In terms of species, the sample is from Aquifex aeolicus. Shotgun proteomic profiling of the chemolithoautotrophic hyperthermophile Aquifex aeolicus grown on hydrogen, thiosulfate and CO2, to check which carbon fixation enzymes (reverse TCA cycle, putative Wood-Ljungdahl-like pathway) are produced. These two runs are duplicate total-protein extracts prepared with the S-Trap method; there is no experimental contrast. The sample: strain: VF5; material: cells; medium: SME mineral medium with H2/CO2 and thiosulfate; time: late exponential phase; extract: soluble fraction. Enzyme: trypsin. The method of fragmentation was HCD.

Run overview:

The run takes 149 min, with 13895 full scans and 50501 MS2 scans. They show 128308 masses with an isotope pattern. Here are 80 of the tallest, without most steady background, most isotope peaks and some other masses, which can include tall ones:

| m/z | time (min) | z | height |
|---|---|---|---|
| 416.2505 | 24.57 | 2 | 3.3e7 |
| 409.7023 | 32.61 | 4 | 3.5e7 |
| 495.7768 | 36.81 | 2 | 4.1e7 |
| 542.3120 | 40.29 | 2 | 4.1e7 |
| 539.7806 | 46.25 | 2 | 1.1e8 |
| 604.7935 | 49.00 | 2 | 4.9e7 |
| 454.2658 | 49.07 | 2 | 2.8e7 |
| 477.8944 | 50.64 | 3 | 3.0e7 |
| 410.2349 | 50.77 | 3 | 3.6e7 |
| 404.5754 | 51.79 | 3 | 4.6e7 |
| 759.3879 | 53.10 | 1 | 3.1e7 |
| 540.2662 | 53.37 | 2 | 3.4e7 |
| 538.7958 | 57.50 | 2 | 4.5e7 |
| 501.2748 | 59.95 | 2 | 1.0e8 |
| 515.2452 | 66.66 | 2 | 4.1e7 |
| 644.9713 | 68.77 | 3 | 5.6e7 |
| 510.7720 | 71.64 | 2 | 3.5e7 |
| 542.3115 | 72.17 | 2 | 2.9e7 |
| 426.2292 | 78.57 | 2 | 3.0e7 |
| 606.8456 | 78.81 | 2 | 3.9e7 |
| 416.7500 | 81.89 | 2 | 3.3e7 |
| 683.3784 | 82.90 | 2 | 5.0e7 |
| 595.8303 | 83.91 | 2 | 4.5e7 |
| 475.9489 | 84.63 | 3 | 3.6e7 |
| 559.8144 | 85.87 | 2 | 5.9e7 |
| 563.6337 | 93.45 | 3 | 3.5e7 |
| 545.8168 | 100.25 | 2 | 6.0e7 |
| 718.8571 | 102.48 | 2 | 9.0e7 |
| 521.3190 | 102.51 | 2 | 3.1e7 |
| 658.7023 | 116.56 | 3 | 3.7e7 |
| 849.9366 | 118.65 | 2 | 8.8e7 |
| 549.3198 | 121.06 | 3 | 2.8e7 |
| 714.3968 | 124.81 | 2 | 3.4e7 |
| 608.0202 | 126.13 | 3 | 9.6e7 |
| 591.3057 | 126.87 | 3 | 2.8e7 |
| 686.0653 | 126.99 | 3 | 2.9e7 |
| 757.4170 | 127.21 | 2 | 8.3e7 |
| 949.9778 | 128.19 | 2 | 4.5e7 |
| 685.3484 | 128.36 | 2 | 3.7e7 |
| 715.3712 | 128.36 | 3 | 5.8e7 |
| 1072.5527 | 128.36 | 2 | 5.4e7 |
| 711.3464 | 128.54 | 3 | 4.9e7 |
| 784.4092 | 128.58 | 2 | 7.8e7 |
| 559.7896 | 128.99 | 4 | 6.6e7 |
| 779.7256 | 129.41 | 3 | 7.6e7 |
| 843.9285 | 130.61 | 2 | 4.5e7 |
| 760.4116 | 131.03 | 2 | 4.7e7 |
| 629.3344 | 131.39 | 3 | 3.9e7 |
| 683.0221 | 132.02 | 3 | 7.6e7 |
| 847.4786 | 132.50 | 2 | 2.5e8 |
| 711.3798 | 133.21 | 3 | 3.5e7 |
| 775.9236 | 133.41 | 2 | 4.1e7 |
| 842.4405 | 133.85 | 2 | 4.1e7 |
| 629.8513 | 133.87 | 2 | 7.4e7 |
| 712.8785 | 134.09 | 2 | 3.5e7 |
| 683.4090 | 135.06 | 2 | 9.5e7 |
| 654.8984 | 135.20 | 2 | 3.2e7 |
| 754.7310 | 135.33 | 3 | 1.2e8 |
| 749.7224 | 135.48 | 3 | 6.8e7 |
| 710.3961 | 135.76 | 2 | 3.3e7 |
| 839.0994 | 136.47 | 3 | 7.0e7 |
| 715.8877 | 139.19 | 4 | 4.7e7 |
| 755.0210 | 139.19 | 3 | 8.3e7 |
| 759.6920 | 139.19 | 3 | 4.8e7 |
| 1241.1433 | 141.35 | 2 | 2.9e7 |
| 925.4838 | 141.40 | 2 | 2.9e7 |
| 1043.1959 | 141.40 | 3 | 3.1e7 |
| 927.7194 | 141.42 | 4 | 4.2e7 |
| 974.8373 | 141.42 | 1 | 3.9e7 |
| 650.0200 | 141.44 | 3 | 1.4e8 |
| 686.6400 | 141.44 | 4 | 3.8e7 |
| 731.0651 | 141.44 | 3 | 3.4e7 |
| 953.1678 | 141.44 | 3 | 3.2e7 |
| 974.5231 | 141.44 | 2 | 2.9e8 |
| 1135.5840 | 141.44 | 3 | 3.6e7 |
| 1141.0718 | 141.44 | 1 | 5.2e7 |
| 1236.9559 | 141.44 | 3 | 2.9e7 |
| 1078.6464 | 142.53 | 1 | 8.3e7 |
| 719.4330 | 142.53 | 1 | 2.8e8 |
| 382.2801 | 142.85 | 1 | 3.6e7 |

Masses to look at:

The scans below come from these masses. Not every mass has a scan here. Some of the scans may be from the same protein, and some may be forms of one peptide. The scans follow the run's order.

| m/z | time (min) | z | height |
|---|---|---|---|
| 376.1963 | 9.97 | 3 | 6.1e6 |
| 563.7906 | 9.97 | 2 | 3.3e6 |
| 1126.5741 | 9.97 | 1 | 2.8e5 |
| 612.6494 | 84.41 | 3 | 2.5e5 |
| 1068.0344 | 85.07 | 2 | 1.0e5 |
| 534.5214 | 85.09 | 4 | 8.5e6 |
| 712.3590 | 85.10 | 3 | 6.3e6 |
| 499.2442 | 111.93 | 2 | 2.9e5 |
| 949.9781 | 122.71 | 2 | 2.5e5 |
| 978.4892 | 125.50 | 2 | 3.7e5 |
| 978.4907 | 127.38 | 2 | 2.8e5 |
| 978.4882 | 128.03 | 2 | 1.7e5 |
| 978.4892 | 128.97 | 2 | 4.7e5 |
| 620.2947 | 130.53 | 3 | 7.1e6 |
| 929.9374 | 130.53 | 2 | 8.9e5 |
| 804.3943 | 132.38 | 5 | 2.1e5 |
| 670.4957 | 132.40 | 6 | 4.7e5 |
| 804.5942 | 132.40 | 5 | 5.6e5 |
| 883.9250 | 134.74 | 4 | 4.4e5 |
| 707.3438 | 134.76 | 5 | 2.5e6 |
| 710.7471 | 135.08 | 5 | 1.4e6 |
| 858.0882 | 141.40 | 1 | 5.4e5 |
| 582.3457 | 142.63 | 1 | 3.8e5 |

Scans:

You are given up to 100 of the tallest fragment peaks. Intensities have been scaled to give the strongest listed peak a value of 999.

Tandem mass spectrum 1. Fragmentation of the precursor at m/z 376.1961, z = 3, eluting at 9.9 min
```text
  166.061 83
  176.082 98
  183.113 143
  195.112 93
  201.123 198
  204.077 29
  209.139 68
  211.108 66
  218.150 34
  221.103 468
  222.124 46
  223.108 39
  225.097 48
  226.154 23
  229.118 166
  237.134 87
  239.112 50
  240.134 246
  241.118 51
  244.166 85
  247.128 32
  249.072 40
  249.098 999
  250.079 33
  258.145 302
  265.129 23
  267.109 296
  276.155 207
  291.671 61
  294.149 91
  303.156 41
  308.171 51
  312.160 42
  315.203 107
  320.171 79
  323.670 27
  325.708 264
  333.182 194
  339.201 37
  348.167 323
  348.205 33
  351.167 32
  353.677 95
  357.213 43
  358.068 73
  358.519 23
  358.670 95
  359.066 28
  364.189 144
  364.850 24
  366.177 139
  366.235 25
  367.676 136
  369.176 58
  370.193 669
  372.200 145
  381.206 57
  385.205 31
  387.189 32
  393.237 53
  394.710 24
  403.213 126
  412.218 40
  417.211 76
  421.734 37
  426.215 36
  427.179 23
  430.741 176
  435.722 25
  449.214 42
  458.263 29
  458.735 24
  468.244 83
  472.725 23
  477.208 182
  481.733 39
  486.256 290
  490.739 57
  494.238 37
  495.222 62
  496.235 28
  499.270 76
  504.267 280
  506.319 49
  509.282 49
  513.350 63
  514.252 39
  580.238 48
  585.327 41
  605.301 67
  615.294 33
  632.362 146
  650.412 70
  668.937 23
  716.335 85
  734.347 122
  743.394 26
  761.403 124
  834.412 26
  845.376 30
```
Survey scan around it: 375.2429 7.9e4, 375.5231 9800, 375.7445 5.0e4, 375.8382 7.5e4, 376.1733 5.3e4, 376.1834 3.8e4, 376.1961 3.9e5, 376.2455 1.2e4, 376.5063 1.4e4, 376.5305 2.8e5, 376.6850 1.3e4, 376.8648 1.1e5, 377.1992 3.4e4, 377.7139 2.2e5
Peaks accounted for: y2 (276.155), y4 (504.267), y5 (632.362), y6 (761.403), y6^2 (381.206), y7^2 (430.741), y8^2 (499.270), y8^3 (333.182), b2 (267.109), b3 (366.177), b4 (495.222), b5^2 (312.160), b7^2 (426.215), b8^2 (490.739), y2-H2O (258.145), y3-H2O (357.213), y4-H2O (486.256), y5-NH3^2 (308.171), y6-H2O (743.394), y6-H2O^2 (372.200), y7-H2O^2 (421.734), b2-H2O (249.098), b3-H2O (348.167), b4-H2O (477.208), b5-H2O (605.301), b5-H2O^2 (303.156), b6-H2O (734.347), b6-H2O^2 (367.676), b7-H2O^2 (417.211), b8-H2O^2 (481.733), a2 (239.112), p-H2O^3 (370.193), int(VE-CO) (201.123), int(HV-CO) (209.139), int(VE-H2O) (211.108), int(VE) (229.118), int(HV) (237.134), int(EKE-H2O) (369.176), int(EKE) (387.189)
Sequence: EHVEKEVEK [firm, 99%]
Protein: Fructose-1,6-bisphosphate aldolase/phosphatase (fbp, O67659)

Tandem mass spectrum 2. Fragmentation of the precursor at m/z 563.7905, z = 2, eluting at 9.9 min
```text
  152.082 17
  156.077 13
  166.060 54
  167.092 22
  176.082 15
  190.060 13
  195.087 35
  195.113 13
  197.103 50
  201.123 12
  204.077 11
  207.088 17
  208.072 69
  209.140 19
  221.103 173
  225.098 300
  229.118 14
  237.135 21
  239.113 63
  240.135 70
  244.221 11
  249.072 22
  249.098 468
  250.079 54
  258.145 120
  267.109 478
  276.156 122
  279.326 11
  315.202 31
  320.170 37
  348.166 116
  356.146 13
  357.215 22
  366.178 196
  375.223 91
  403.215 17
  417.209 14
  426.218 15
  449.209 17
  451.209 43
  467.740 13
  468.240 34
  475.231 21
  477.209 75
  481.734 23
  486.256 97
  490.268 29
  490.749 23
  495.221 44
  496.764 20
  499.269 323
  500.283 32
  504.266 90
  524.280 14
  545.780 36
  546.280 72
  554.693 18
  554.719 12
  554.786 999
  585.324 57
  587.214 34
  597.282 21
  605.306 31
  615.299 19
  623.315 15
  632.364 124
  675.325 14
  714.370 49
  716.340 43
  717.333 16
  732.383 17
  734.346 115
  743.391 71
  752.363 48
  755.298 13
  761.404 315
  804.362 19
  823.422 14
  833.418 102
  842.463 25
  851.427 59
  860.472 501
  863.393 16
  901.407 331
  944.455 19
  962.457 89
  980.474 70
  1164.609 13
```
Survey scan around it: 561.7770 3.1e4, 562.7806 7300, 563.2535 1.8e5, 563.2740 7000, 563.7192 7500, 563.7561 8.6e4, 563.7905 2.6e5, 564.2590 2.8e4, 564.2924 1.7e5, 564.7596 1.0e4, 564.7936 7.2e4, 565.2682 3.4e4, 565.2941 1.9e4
Same neutral mass as scan 1, at another charge and at about the same time. The peaks in common include that scan's b3, b4, b7^2, y2, y4, y5, y6 and y8^2.
Peaks accounted for: y2 (276.156), y3 (375.223), y4 (504.266), y5 (632.364), y6 (761.404), y7 (860.472), y8^2 (499.269), b2 (267.109), b3 (366.178), b4 (495.221), b5 (623.315), b6 (752.363), b7 (851.427), b7^2 (426.218), b8 (980.474), y2-H2O (258.145), y3-H2O (357.215), y4-H2O (486.256), y6-H2O (743.391), y7-H2O (842.463), y8-H2O^2 (490.268), b2-H2O (249.098), b3-H2O (348.166), b4-H2O (477.209), b5-H2O (605.306), b6-H2O (734.346), b7-H2O (833.418), b7-H2O^2 (417.209), b8-H2O (962.457), b8-H2O^2 (481.734), a2 (239.113), p-H2O^2 (554.786), int(VE-CO) (201.123), int(HV-CO) (209.140), int(VE) (229.118), int(HV) (237.135)
Sequence: EHVEKEVEK [firm, 99%]
Protein: Fructose-1,6-bisphosphate aldolase/phosphatase (fbp, O67659)

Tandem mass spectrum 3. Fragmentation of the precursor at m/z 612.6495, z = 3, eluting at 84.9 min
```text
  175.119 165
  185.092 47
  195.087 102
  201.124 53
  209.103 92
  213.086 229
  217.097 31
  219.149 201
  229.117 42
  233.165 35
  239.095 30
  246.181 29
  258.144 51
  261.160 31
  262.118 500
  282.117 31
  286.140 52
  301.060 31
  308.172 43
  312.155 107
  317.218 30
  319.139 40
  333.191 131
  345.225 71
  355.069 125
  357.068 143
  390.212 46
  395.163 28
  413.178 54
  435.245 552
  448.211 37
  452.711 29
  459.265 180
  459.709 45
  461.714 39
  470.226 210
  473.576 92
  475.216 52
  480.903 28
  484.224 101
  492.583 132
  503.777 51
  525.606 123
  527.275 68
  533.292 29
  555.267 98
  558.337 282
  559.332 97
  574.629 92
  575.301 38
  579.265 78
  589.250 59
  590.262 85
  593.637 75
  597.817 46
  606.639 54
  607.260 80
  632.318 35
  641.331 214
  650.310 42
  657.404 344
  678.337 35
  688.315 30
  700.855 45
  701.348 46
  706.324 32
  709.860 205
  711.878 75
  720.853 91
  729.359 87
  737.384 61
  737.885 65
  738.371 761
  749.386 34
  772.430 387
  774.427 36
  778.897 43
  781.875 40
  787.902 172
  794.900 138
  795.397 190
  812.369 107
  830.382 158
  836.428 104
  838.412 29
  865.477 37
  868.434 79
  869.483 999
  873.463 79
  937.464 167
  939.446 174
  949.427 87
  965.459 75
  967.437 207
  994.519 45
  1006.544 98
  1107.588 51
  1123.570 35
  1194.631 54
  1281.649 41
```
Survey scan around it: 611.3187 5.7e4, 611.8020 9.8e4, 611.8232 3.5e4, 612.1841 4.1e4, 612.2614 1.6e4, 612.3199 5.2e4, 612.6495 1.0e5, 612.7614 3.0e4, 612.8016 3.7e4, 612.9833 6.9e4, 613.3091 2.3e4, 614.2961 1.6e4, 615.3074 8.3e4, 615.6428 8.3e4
Peaks accounted for: y1 (175.119), y3 (345.225), y4 (459.265), y5 (558.337), y6 (657.404), y7 (772.430), y8 (869.483), y8^2 (435.245), y9 (1006.544), y9^2 (503.777), y10 (1107.588), y11 (1194.631), y11^2 (597.817), y12 (1281.649), y12^2 (641.331), y13^2 (709.860), y14^2 (738.371), y15^2 (787.902), y15^3 (525.606), y16^3 (574.629), y17^3 (593.637), b3 (262.118), b6 (555.267), b9 (830.382), b10 (967.437), b10^2 (484.224), b12^2 (590.262), b16^2 (781.875), y13-H2O^2 (700.855), y13-NH3^2 (701.348), y14-H2O^2 (729.359), y15-H2O^2 (778.897), b9-H2O (812.369), b10-H2O (949.427), b10-H2O^2 (475.216), a6 (527.275), a10 (939.446), p-H2O^3 (606.639), int(PD-CO) (185.092), int(GH) (195.087), int(PD) (213.086), int(GHS) (282.117), int(PDV) (312.155), int(HSST) (413.178)
Sequence: GGFVGHSSTHPDVVNAVR [good, 90%]
Protein: Fructose-1,6-bisphosphate aldolase/phosphatase (fbp, O67659)

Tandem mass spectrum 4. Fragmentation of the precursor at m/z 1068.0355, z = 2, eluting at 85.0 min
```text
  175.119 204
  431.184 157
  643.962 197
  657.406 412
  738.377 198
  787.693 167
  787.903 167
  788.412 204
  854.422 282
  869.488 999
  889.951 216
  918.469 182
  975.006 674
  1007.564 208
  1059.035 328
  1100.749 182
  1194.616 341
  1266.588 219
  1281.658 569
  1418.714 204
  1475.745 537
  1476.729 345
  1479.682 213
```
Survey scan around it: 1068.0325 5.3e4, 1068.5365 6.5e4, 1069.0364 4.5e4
Against scan 3, this peptide measures about 299.13 Da heavier. Shared peaks include that scan's y1, y6, y8, y11, y12, y14^2 and y15^2. Moved by the same mass: that scan's b10 to 1266.588 (b13 here).
Peaks accounted for: y1 (175.119), y6 (657.406), y8 (869.488), y11 (1194.616), y12 (1281.658), y13 (1418.714), y14 (1475.745), y14^2 (738.377), y15^2 (787.903), y17^2 (889.951), y18^2 (918.469), y19^2 (975.006), b9 (854.422), b13 (1266.588), p-H2O^2 (1059.035), y15^2 13C (788.412)
Sequence: ADIGGFVGHSSTHPDVVNAVR [firm, 99%]
Protein: Fructose-1,6-bisphosphate aldolase/phosphatase (fbp, O67659)

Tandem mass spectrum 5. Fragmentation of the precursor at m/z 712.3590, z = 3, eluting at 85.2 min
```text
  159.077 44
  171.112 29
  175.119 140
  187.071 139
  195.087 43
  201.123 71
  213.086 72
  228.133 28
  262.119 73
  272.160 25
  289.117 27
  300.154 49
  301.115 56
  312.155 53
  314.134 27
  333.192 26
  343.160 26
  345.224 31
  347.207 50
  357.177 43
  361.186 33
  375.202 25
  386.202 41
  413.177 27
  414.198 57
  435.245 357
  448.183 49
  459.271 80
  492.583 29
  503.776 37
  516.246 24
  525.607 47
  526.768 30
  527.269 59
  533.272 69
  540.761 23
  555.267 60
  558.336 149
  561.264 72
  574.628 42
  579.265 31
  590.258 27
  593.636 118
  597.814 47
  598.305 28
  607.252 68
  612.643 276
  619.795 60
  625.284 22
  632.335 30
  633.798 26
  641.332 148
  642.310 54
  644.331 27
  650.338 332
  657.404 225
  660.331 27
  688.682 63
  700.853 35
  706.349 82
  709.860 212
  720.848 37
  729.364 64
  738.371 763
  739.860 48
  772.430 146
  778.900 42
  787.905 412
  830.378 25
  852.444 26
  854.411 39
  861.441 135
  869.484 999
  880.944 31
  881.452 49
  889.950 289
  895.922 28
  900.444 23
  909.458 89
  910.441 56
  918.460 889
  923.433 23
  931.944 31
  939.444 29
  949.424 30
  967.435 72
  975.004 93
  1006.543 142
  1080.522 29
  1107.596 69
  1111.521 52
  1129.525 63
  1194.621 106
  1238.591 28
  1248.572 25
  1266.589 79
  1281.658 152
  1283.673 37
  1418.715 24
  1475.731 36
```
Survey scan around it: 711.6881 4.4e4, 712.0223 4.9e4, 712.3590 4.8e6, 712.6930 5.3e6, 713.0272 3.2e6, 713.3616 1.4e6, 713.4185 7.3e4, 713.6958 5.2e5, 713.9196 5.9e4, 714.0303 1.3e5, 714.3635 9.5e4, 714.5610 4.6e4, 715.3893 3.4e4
Same neutral mass as scan 4, in a different charge state and at about the same time. Shared peaks include scan 4's y12, y13, y14, y14^2, y15^2, y17^2, y18^2 and y19^2.
Peaks accounted for: y1 (175.119), y3 (345.224), y4 (459.271), y5 (558.336), y6 (657.404), y7 (772.430), y8 (869.484), y8^2 (435.245), y9 (1006.543), y9^2 (503.776), y10 (1107.596), y11 (1194.621), y11^2 (597.814), y12 (1281.658), y12^2 (641.332), y13 (1418.715), y13^2 (709.860), y14 (1475.731), y14^2 (738.371), y15^2 (787.905), y16^2 (861.441), y17^2 (889.950), y18^2 (918.460), y18^3 (612.643), y19^2 (975.004), y19^3 (650.338), y20^3 (688.682), b2 (187.071), b3 (300.154), b4 (357.177), b5 (414.198), b6 (561.264), b7 (660.331), b9 (854.411), b12 (1129.525), b13 (1266.589), b13^2 (633.798), b18^2 (895.922), y13-H2O^2 (700.853), y14-H2O^2 (729.364), y15-H2O^2 (778.900), y17-H2O^2 (880.944), y18-H2O^2 (909.458), b10-H2O (923.433), b12-H2O (1111.521), b13-H2O (1248.572), a2 (159.077), a3 (272.160), a5 (386.202), a6 (533.272), a7 (632.335), a13 (1238.591), p-H2O^3 (706.349), int(IG) (171.112), int(GH) (195.087), int(PD) (213.086), int(IGG) (228.133), int(GGF) (262.119), int(PDV) (312.155), int(DIGG) (343.160), int(GGFV) (361.186), int(IGGF) (375.202), int(HSST) (413.177), y17-H2O^2 13C (881.452)
Sequence: ADIGGFVGHSSTHPDVVNAVR [firm, 99%]
Protein: Fructose-1,6-bisphosphate aldolase/phosphatase (fbp, O67659)

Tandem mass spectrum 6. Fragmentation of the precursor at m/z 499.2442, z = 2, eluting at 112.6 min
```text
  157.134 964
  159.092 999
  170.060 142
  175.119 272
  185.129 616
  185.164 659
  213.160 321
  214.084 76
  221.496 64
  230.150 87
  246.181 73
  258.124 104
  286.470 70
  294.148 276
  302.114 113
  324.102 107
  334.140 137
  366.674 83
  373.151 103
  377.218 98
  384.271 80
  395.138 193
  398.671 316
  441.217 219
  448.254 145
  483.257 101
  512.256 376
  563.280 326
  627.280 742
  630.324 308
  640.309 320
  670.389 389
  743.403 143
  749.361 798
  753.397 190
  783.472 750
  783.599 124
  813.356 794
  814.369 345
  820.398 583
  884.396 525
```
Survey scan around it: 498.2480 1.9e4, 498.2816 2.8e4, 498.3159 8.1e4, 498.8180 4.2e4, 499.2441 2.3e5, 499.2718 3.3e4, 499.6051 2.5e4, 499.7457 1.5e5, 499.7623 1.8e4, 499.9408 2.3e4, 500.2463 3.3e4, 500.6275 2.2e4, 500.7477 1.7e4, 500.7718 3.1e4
Peaks accounted for: y2 (294.148), y3 (441.217), y4 (512.256), y5 (627.280), y6 (813.356), y7 (884.396), b2 (185.129), y2-CH4SO (230.150), y3-CH4SO (377.218), y4-CH4SO (448.254), y5-CH4SO (563.280), y6-CH4SO (749.361), y6-NH3^2 (398.671), y7-CH4SO (820.398), a2 (157.134), int(AW) (258.124), int(WD) (302.114), int(DAF) (334.140), int(AWD) (373.151), immonium W (159.092)
Sequence: IAWDAFM[Oxidation]K [firm, 99%]
Protein: Fructose-1,6-bisphosphate aldolase/phosphatase (fbp, O67659)

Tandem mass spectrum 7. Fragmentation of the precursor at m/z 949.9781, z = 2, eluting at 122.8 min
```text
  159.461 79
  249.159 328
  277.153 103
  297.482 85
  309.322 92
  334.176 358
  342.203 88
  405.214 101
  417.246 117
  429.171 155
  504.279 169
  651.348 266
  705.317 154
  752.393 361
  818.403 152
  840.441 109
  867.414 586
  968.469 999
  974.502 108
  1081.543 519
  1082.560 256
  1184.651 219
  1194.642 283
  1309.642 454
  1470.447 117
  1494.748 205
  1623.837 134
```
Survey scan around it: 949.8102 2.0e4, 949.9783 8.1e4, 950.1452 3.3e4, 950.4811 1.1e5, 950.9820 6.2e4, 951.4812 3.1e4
Peaks accounted for: y4 (417.246), y5 (504.279), y6 (651.348), y7 (752.393), y8 (867.414), y9 (968.469), y10 (1081.543), y11 (1194.642), y12 (1309.642), y14 (1494.748), b2 (277.153), b3 (334.176), b4 (405.214), b7 (705.317), b8 (818.403), a2 (249.159), int(DLL) (342.203)
Sequence: LYGAGQDLLTDTFSGNVK [firm, 99%]
Protein: Fructose-1,6-bisphosphate aldolase/phosphatase (fbp, O67659)

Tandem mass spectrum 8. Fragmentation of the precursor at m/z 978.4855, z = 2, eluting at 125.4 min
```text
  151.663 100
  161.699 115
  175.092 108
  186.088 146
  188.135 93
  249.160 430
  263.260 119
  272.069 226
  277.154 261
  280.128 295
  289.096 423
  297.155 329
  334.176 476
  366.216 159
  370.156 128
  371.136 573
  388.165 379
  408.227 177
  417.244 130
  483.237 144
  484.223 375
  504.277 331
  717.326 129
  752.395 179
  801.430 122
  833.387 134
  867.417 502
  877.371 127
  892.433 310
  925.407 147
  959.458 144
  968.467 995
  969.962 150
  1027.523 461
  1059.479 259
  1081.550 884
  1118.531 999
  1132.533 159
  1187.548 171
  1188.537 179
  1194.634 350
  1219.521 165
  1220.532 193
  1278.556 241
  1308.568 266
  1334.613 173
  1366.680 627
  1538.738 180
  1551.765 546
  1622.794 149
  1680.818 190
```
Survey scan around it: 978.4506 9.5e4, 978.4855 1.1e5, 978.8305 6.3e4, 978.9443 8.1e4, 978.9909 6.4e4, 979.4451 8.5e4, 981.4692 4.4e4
Against scan 7, the neutral mass is about 57.01 Da heavier. Recurring here: that scan's b3, y4, y5, y7, y8, y9, y10 and y11. Moved by the same mass: scan 7's y12 to 1366.680, y14 to 1551.765.
Peaks accounted for: y4 (417.244), y5 (504.277), y7 (752.395), y8 (867.417), y9 (968.467), y10 (1081.550), y11 (1194.634), y12 (1366.680), y14 (1551.765), y15 (1622.794), b2 (277.154), b3 (334.176), b11-NH3 (1187.548), a2 (249.160), int(GQ) (186.088)
Sequence: LYGAGQD[Carbamidomethyl]LLTDTFSGNVK [good, 90%]
Protein: Fructose-1,6-bisphosphate aldolase/phosphatase (fbp, O67659)

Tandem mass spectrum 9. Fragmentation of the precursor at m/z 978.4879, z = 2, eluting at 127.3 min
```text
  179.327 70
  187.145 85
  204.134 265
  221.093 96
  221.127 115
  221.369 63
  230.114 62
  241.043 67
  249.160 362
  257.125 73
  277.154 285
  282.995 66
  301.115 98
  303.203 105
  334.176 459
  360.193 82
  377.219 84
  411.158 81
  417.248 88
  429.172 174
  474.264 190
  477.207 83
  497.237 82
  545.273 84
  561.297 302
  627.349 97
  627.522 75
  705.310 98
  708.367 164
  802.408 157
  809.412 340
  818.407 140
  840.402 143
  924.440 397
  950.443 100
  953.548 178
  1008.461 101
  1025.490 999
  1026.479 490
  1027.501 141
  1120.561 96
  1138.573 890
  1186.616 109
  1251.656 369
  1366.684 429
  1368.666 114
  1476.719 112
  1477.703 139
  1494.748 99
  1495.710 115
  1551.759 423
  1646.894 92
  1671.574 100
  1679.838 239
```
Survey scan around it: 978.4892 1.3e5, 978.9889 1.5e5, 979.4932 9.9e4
Peaks accounted for: no ion series assigned
Sequence: no confident match

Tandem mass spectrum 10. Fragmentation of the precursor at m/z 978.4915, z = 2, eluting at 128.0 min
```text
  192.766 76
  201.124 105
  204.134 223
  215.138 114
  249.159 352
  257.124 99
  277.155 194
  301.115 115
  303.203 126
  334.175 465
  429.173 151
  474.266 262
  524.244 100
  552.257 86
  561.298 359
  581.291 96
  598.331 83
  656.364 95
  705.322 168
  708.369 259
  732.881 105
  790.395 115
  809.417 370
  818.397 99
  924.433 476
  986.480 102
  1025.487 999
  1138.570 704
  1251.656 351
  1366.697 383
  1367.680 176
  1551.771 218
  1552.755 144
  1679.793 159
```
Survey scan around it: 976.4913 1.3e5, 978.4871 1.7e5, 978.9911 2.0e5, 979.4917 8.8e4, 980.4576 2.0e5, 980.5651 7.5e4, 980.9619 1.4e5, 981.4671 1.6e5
Peaks accounted for: no ion series assigned
Sequence: no reliable match

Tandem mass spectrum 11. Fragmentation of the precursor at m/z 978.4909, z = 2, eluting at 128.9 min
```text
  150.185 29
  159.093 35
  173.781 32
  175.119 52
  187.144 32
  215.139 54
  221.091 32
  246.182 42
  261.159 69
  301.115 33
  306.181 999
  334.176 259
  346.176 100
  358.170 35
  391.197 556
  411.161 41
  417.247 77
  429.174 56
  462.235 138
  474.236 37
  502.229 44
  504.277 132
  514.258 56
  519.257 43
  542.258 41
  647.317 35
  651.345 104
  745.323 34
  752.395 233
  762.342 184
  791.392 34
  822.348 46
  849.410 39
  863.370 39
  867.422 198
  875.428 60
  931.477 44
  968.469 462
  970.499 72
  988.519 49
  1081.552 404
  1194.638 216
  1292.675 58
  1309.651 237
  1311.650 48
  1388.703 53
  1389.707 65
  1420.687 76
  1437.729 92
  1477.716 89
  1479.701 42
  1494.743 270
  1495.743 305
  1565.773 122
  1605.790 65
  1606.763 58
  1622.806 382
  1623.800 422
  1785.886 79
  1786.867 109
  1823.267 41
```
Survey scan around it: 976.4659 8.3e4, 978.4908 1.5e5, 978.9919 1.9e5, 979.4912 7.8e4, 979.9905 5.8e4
Peaks accounted for: y2 (246.182), y4 (417.247), y5 (504.277), y6 (651.345), y7 (752.395), y8 (867.422), y9 (968.469), y10 (1081.552), y11 (1194.638), y13 (1437.729), y14 (1494.743), y15 (1565.773), y16 (1622.806), b2 (334.176), b3 (391.197), b4 (462.235), b5 (519.257), b6 (647.317), b7 (762.342), b8 (875.428), b9 (988.519), y8-H2O (849.410), y13-NH3 (1420.687), y14-NH3 (1477.716), y16-NH3 (1605.790), b7-NH3 (745.323), b9-H2O (970.499), a2 (306.181), int(LT-CO) (187.144), int(LT) (215.139), int(YG) (221.091), int(GQD) (301.115), int(SGNV) (358.170), y14 13C (1495.743), y16 13C (1623.800)
Sequence: [Carbamidomethyl]-LYGAGQDLLTDTFSGNVK [tentative, 50%]; or anything else [tentative, 50%]
Protein: Fructose-1,6-bisphosphate aldolase/phosphatase (fbp, O67659), if the peptide is right

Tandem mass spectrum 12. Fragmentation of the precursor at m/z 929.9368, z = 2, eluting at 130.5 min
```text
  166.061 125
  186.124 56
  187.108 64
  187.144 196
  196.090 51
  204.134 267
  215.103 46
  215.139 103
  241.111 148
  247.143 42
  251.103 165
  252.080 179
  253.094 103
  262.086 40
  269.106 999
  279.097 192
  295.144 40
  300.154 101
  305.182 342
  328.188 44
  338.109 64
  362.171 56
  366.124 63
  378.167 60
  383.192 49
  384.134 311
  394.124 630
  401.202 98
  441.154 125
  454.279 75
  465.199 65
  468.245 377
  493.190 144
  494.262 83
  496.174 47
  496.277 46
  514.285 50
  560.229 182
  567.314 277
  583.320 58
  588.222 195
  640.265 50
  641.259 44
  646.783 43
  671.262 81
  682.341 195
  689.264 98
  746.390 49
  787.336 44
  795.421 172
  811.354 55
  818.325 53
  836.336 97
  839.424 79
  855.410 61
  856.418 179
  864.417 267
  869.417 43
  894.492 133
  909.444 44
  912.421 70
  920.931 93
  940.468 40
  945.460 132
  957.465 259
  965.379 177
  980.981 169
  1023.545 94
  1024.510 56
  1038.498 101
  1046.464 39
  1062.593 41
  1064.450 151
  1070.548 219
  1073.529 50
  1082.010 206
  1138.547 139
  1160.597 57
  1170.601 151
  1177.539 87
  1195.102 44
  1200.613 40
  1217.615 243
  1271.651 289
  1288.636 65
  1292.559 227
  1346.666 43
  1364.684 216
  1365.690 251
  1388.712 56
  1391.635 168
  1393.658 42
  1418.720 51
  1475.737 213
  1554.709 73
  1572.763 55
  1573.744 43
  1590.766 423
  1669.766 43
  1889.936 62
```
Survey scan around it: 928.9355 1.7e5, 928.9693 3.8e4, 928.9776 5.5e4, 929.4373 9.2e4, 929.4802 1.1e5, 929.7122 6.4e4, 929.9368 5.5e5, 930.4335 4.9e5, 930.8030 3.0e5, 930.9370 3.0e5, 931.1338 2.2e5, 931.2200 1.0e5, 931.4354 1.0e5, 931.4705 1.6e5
Peaks accounted for: y2 (204.134), y3 (305.182), y4 (468.245), y5 (567.314), y6 (682.341), y7 (795.421), y8 (894.492), y10 (1170.601), y11 (1271.651), y12 (1418.720), y13 (1475.737), y14 (1590.766), y15^2 (864.417), b2 (269.106), b3 (384.134), b4 (441.154), b5 (588.222), b6 (689.264), b7 (836.336), b8 (965.379), b9 (1064.450), b10 (1177.539), b11 (1292.559), b11^2 (646.783), b12 (1391.635), y2-H2O (186.124), y2-NH3 (187.108), y14-H2O (1572.763), y14-NH3 (1573.744), y15-H2O^2 (855.410), b3-H2O (366.124), b6-H2O (671.262), b7-H2O (818.325), a2 (241.111), a5 (560.229), p-H2O^2 (920.931), int(DV) (215.103), int(HD) (253.094), int(VLD) (328.188), int(TFE) (378.167)
Sequence: MHDGFTFEVLDVYTGK [firm, 99%]
Protein: Fructose-1,6-bisphosphate aldolase/phosphatase (fbp, O67659)

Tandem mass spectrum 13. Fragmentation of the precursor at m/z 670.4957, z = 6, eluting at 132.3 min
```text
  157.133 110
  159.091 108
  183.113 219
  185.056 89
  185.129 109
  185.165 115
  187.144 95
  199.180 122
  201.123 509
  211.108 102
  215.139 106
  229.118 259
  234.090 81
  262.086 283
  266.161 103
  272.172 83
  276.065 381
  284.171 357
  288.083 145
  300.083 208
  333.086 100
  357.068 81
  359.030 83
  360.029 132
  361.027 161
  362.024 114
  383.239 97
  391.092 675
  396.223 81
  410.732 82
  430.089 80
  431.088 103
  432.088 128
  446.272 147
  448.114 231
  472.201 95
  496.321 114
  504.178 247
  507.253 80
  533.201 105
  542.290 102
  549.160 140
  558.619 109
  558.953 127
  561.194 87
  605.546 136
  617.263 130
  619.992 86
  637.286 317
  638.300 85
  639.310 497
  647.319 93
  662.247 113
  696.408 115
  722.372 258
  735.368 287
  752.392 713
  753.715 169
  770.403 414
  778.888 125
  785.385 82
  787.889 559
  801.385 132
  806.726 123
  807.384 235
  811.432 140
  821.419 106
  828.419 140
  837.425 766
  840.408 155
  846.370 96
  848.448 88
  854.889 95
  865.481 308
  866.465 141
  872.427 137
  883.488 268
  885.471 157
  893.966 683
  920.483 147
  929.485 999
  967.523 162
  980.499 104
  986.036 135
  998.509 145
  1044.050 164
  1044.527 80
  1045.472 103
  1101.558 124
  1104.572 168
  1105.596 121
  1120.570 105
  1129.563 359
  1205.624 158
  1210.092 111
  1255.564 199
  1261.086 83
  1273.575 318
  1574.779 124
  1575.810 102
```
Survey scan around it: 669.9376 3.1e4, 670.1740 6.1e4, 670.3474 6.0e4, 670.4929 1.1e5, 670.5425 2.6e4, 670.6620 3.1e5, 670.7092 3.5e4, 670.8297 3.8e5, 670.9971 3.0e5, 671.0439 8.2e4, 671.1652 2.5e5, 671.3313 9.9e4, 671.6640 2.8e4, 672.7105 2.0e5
Peaks accounted for: y2 (284.171), y3 (383.239), y4 (496.321), y6 (696.408), y7 (811.432), y9 (967.523), y10 (1104.572), y11 (1205.624), y13^2 (722.372), y14 (1574.779), y14^2 (787.889), y15^2 (837.425), y15^3 (558.619), y16^2 (893.966), y17^2 (929.485), y17^3 (619.992), y18^2 (986.036), y21^2 (1129.563), y22^3 (806.726), y23^3 (840.408), b2 (229.118), b7 (770.403), b8 (883.488), b9 (998.509), b11 (1273.575), b11^2 (637.286), y2-H2O (266.161), y14-H2O^2 (778.888), y15-H2O^2 (828.419), y17-H2O^2 (920.483), y21-H2O^2 (1120.570), b2-H2O (211.108), b6-H2O (639.310), b7-H2O (752.392), b8-H2O (865.481), b8-NH3 (866.465), b9-H2O (980.499), b11-H2O (1255.564), a2 (201.123), int(IA-CO) (157.133), int(IA) (185.129), int(LT-CO) (187.144), int(LT) (215.139), int(TC[Carbamidomethyl]-CO) (234.090), int(TC[Carbamidomethyl]) (262.086), int(DC[Carbamidomethyl]) (276.065), int(GDD) (288.083), int(C[Carbamidomethyl]GD) (333.086), int(DC[Carbamidomethyl]D) (391.092), int(C[Carbamidomethyl]GDD) (448.114), int(IDC[Carbamidomethyl]D) (504.178), y15^3 13C (558.953)
Sequence: EVEKGNLIDC[Carbamidomethyl]DILTC[Carbamidomethyl]GDDIAIVMTHTHGVDAELVHK [firm, 99%]
Protein: Fructose-1,6-bisphosphate aldolase/phosphatase (fbp, O67659)

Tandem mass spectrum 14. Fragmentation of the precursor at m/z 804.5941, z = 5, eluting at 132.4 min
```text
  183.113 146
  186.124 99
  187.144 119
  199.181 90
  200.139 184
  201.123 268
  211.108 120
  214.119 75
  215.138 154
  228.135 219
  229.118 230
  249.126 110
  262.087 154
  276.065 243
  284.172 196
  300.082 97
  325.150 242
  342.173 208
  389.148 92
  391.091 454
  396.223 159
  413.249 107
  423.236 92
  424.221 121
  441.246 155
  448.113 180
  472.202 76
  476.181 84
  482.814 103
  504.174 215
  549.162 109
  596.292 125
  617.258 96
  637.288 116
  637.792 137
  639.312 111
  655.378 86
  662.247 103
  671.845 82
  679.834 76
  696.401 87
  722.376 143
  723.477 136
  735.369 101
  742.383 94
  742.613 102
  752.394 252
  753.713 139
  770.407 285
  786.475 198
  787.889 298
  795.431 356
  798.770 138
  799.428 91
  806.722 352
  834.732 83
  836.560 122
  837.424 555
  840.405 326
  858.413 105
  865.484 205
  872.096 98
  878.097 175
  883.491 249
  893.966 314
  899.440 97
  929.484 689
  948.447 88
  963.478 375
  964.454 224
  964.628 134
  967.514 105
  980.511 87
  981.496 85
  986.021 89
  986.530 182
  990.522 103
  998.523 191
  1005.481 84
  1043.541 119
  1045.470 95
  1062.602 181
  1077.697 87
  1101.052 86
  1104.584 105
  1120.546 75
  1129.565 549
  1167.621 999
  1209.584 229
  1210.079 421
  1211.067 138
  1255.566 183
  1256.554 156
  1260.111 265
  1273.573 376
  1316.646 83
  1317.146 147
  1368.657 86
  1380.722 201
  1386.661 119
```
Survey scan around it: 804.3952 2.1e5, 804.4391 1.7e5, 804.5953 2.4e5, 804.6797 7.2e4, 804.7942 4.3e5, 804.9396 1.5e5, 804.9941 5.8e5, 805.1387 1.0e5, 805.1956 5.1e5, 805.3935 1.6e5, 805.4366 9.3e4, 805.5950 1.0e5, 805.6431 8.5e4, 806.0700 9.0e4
Peaks accounted for: y2 (284.172), y6 (696.401), y9 (967.514), y10 (1104.584), y12^2 (671.845), y13^2 (722.376), y14^2 (787.889), y15^2 (837.424), y16^2 (893.966), y17^2 (929.484), y18^2 (986.021), y19^2 (1043.541), y20^2 (1101.052), y21^2 (1129.565), y22^2 (1209.584), y22^3 (806.722), y23^2 (1260.111), y23^3 (840.405), y24^2 (1316.646), y24^3 (878.097), b2 (229.118), b7 (770.407), b8 (883.491), b9 (998.523), b11 (1273.573), b11^2 (637.288), b12 (1386.661), y21-H2O^2 (1120.546), b2-H2O (211.108), b6-H2O (639.312), b7-H2O (752.394), b8-H2O (865.484), b9-H2O (980.511), b9-NH3 (981.496), b11-H2O (1255.566), b11-NH3 (1256.554), b12-H2O (1368.657), a2 (201.123), int(KG) (186.124), int(LT-CO) (187.144), int(NL-CO) (200.139), int(LT) (215.138), int(NL) (228.135), int(TC[Carbamidomethyl]) (262.087), int(DC[Carbamidomethyl]) (276.065), int(IDC[Carbamidomethyl]) (389.148), int(DC[Carbamidomethyl]D) (391.091), int(KGNL) (413.249), int(C[Carbamidomethyl]GDD) (448.113), int(IDC[Carbamidomethyl]D) (504.174), b11^2 13C (637.792), y18^2 13C (986.530), y22^2 13C (1210.079), y24^2 13C (1317.146)
Sequence: EVEKGNLIDC[Carbamidomethyl]DILTC[Carbamidomethyl]GDDIAIVMTHTHGVDAELVHK selected as M+1 [firm, 99%]
Protein: Fructose-1,6-bisphosphate aldolase/phosphatase (fbp, O67659)

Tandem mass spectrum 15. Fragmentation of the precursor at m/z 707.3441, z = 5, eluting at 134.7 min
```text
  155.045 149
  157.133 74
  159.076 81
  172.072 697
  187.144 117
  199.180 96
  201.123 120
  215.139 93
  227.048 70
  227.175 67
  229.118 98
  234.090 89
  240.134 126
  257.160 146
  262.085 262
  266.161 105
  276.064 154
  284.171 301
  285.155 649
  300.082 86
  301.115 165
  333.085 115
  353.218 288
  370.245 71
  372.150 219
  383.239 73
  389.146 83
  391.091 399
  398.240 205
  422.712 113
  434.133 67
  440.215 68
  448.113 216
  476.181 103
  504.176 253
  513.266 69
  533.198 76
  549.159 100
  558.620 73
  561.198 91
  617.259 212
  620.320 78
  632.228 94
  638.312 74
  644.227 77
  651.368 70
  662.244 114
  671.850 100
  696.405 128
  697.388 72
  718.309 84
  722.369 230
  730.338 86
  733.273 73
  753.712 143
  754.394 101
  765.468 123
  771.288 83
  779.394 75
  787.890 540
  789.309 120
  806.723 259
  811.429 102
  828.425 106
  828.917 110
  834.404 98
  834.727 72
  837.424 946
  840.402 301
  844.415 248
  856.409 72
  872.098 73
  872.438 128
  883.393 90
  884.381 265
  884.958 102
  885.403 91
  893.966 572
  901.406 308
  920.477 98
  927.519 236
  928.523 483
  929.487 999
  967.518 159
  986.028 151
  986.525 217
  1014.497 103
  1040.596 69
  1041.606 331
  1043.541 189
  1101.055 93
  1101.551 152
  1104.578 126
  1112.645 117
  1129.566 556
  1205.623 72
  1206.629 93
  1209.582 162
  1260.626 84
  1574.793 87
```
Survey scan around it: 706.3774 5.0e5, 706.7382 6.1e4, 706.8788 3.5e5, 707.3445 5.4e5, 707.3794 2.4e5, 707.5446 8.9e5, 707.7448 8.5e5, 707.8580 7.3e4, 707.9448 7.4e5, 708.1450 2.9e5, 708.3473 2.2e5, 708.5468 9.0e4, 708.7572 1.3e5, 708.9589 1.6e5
Compared with scan 13, the neutral mass is about 485.25 Da lighter. Recurring here: scan 13's y15^2, y15^3, y16^2, y17^2, y18^2, y21^2, y22^3 and y23^3. Shifted by that mass: scan 13's b7 to 285.155 (b3 here), b8 to 398.240 (b4 here), b9 to 513.266 (b5 here).
Peaks accounted for: y2 (284.171), y3 (383.239), y6 (696.405), y7 (811.429), y9 (967.518), y10 (1104.578), y11 (1205.623), y12^2 (671.850), y13^2 (722.369), y14^2 (787.890), y15^2 (837.424), y15^3 (558.620), y16^2 (893.966), y17^2 (929.487), y18^2 (986.028), y19^2 (1043.541), y20^2 (1101.055), y21^2 (1129.566), y22^2 (1209.582), y22^3 (806.723), y23^3 (840.402), b2 (172.072), b3 (285.155), b4 (398.240), b5 (513.266), b8 (901.406), b9 (1014.497), y2-H2O (266.161), y15-H2O^2 (828.425), y15-NH3^2 (828.917), y16-H2O^2 (884.958), y17-H2O^2 (920.477), b2-NH3 (155.045), b8-H2O (883.393), b8-NH3 (884.381), a3 (257.160), a4 (370.245), int(LT-CO) (187.144), int(LI-CO) (199.180), int(ID-CO) (201.123), int(LT) (215.139), int(LI) (227.175), int(ID) (229.118), int(TC[Carbamidomethyl]-CO) (234.090), int(TC[Carbamidomethyl]) (262.085), int(DC[Carbamidomethyl]) (276.064), int(C[Carbamidomethyl]GD) (333.085), int(IDC[Carbamidomethyl]) (389.146), int(DC[Carbamidomethyl]D) (391.091), int(TC[Carbamidomethyl]GD) (434.133), int(C[Carbamidomethyl]GDD) (448.113), int(IDC[Carbamidomethyl]D) (504.176), y18^2 13C (986.525), y20^2 13C (1101.551), y11 13C (1206.629)
Sequence: GNLIDC[Carbamidomethyl]DILTC[Carbamidomethyl]GDDIAIVMTHTHGVDAELVHK [firm, 99%]
Protein: Fructose-1,6-bisphosphate aldolase/phosphatase (fbp, O67659)
Likely co-fragmented peptide: DANALYLYEVLK, 2+, precursor 706.38. Ions: b3 (301.115), b4 (372.150), y5 (651.368), y7 (927.519), y8 (1040.596)

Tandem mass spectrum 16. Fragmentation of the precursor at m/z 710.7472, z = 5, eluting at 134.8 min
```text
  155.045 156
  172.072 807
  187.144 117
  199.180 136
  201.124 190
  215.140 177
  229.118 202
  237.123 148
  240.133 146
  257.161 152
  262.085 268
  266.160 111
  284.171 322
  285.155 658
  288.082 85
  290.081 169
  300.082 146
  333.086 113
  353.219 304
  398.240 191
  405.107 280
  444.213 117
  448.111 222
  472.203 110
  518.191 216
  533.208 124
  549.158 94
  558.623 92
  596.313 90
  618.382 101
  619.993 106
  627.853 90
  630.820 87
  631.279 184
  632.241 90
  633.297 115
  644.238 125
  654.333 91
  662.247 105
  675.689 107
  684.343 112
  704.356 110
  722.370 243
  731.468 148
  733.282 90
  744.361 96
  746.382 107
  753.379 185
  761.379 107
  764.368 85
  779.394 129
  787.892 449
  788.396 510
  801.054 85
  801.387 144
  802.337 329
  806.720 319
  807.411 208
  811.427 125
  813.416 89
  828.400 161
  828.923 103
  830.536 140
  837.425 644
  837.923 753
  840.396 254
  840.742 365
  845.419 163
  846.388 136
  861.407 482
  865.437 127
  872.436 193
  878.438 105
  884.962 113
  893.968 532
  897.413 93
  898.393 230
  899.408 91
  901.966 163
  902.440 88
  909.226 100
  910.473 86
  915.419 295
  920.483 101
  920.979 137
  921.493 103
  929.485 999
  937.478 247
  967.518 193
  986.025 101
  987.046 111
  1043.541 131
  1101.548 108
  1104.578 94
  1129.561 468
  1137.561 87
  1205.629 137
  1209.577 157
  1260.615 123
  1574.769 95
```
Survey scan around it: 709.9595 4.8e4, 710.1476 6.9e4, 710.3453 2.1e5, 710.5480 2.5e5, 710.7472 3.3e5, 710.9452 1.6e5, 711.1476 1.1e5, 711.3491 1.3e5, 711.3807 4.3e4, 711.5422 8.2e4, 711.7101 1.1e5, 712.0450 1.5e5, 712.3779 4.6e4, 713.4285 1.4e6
Peaks accounted for: y2 (284.171), y7 (811.427), y9 (967.518), y10 (1104.578), y11 (1205.629), y13^2 (722.370), y15^2 (845.419), y16^2 (901.966), y17^2 (937.478), y21^2 (1137.561), b2 (172.072), b3 (285.155), b4 (398.240), y2-H2O (266.160), b2-NH3 (155.045), a3 (257.161), int(GDD) (288.082), int(C[Carbamidomethyl]GD) (333.086), int(C[Carbamidomethyl]GDD) (448.111)
Sequence: GNLIDC[Carbamidomethyl]DILTC[Carbamidomethyl]GDDIAIVM[Oxidation]THTHGVDAELVHK selected as M+1 [good, 90%]
Protein: Fructose-1,6-bisphosphate aldolase/phosphatase (fbp, O67659)

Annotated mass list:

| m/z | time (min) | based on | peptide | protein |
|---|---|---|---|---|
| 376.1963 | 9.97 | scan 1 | EHVEKEVEK | fbp |
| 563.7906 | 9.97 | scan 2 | EHVEKEVEK | fbp |
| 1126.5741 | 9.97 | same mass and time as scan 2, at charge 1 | EHVEKEVEK | fbp |
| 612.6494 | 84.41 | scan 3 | GGFVGHSSTHPDVVNAVR | fbp |
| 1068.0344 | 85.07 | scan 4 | ADIGGFVGHSSTHPDVVNAVR | fbp |
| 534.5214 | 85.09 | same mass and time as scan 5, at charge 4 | ADIGGFVGHSSTHPDVVNAVR | fbp |
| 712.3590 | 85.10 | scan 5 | ADIGGFVGHSSTHPDVVNAVR | fbp |
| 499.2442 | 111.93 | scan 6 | IAWDAFM[Oxidation]K | fbp |
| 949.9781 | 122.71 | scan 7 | LYGAGQDLLTDTFSGNVK | fbp |
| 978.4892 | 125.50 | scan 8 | LYGAGQD[Carbamidomethyl]LLTDTFSGNVK | fbp |
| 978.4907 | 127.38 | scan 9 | no label | - |
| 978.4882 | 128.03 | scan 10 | no label | - |
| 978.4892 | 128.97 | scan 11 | [Carbamidomethyl]-LYGAGQDLLTDTFSGNVK (only a guess) | fbp, if the peptide is right |
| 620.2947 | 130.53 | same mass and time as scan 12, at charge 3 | MHDGFTFEVLDVYTGK | fbp |
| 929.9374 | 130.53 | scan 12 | MHDGFTFEVLDVYTGK | fbp |
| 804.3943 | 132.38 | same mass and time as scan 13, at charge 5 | EVEKGNLIDC[Carbamidomethyl]DILTC[Carbamidomethyl]GDDIAIVMTHTHGVDAELVHK | fbp |
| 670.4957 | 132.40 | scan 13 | EVEKGNLIDC[Carbamidomethyl]DILTC[Carbamidomethyl]GDDIAIVMTHTHGVDAELVHK | fbp |
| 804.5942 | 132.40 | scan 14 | EVEKGNLIDC[Carbamidomethyl]DILTC[Carbamidomethyl]GDDIAIVMTHTHGVDAELVHK selected as M+1 | fbp |
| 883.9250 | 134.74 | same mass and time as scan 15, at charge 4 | GNLIDC[Carbamidomethyl]DILTC[Carbamidomethyl]GDDIAIVMTHTHGVDAELVHK | fbp |
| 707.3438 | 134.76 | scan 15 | GNLIDC[Carbamidomethyl]DILTC[Carbamidomethyl]GDDIAIVMTHTHGVDAELVHK | fbp |
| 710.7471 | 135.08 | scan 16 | GNLIDC[Carbamidomethyl]DILTC[Carbamidomethyl]GDDIAIVM[Oxidation]THTHGVDAELVHK selected as M+1 | fbp |
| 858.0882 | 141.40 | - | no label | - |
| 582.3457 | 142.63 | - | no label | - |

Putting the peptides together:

- Scans 1, 2, 3, 4, 5, 6, 7, 8, 12, 13, 14, 15 and 16: 8 peptides of Fructose-1,6-bisphosphate aldolase/phosphatase (fbp, O67659). These scans cover residues 10-79, 89-106 and 161-176 of its 381 residues. Scan 11 may belong here too.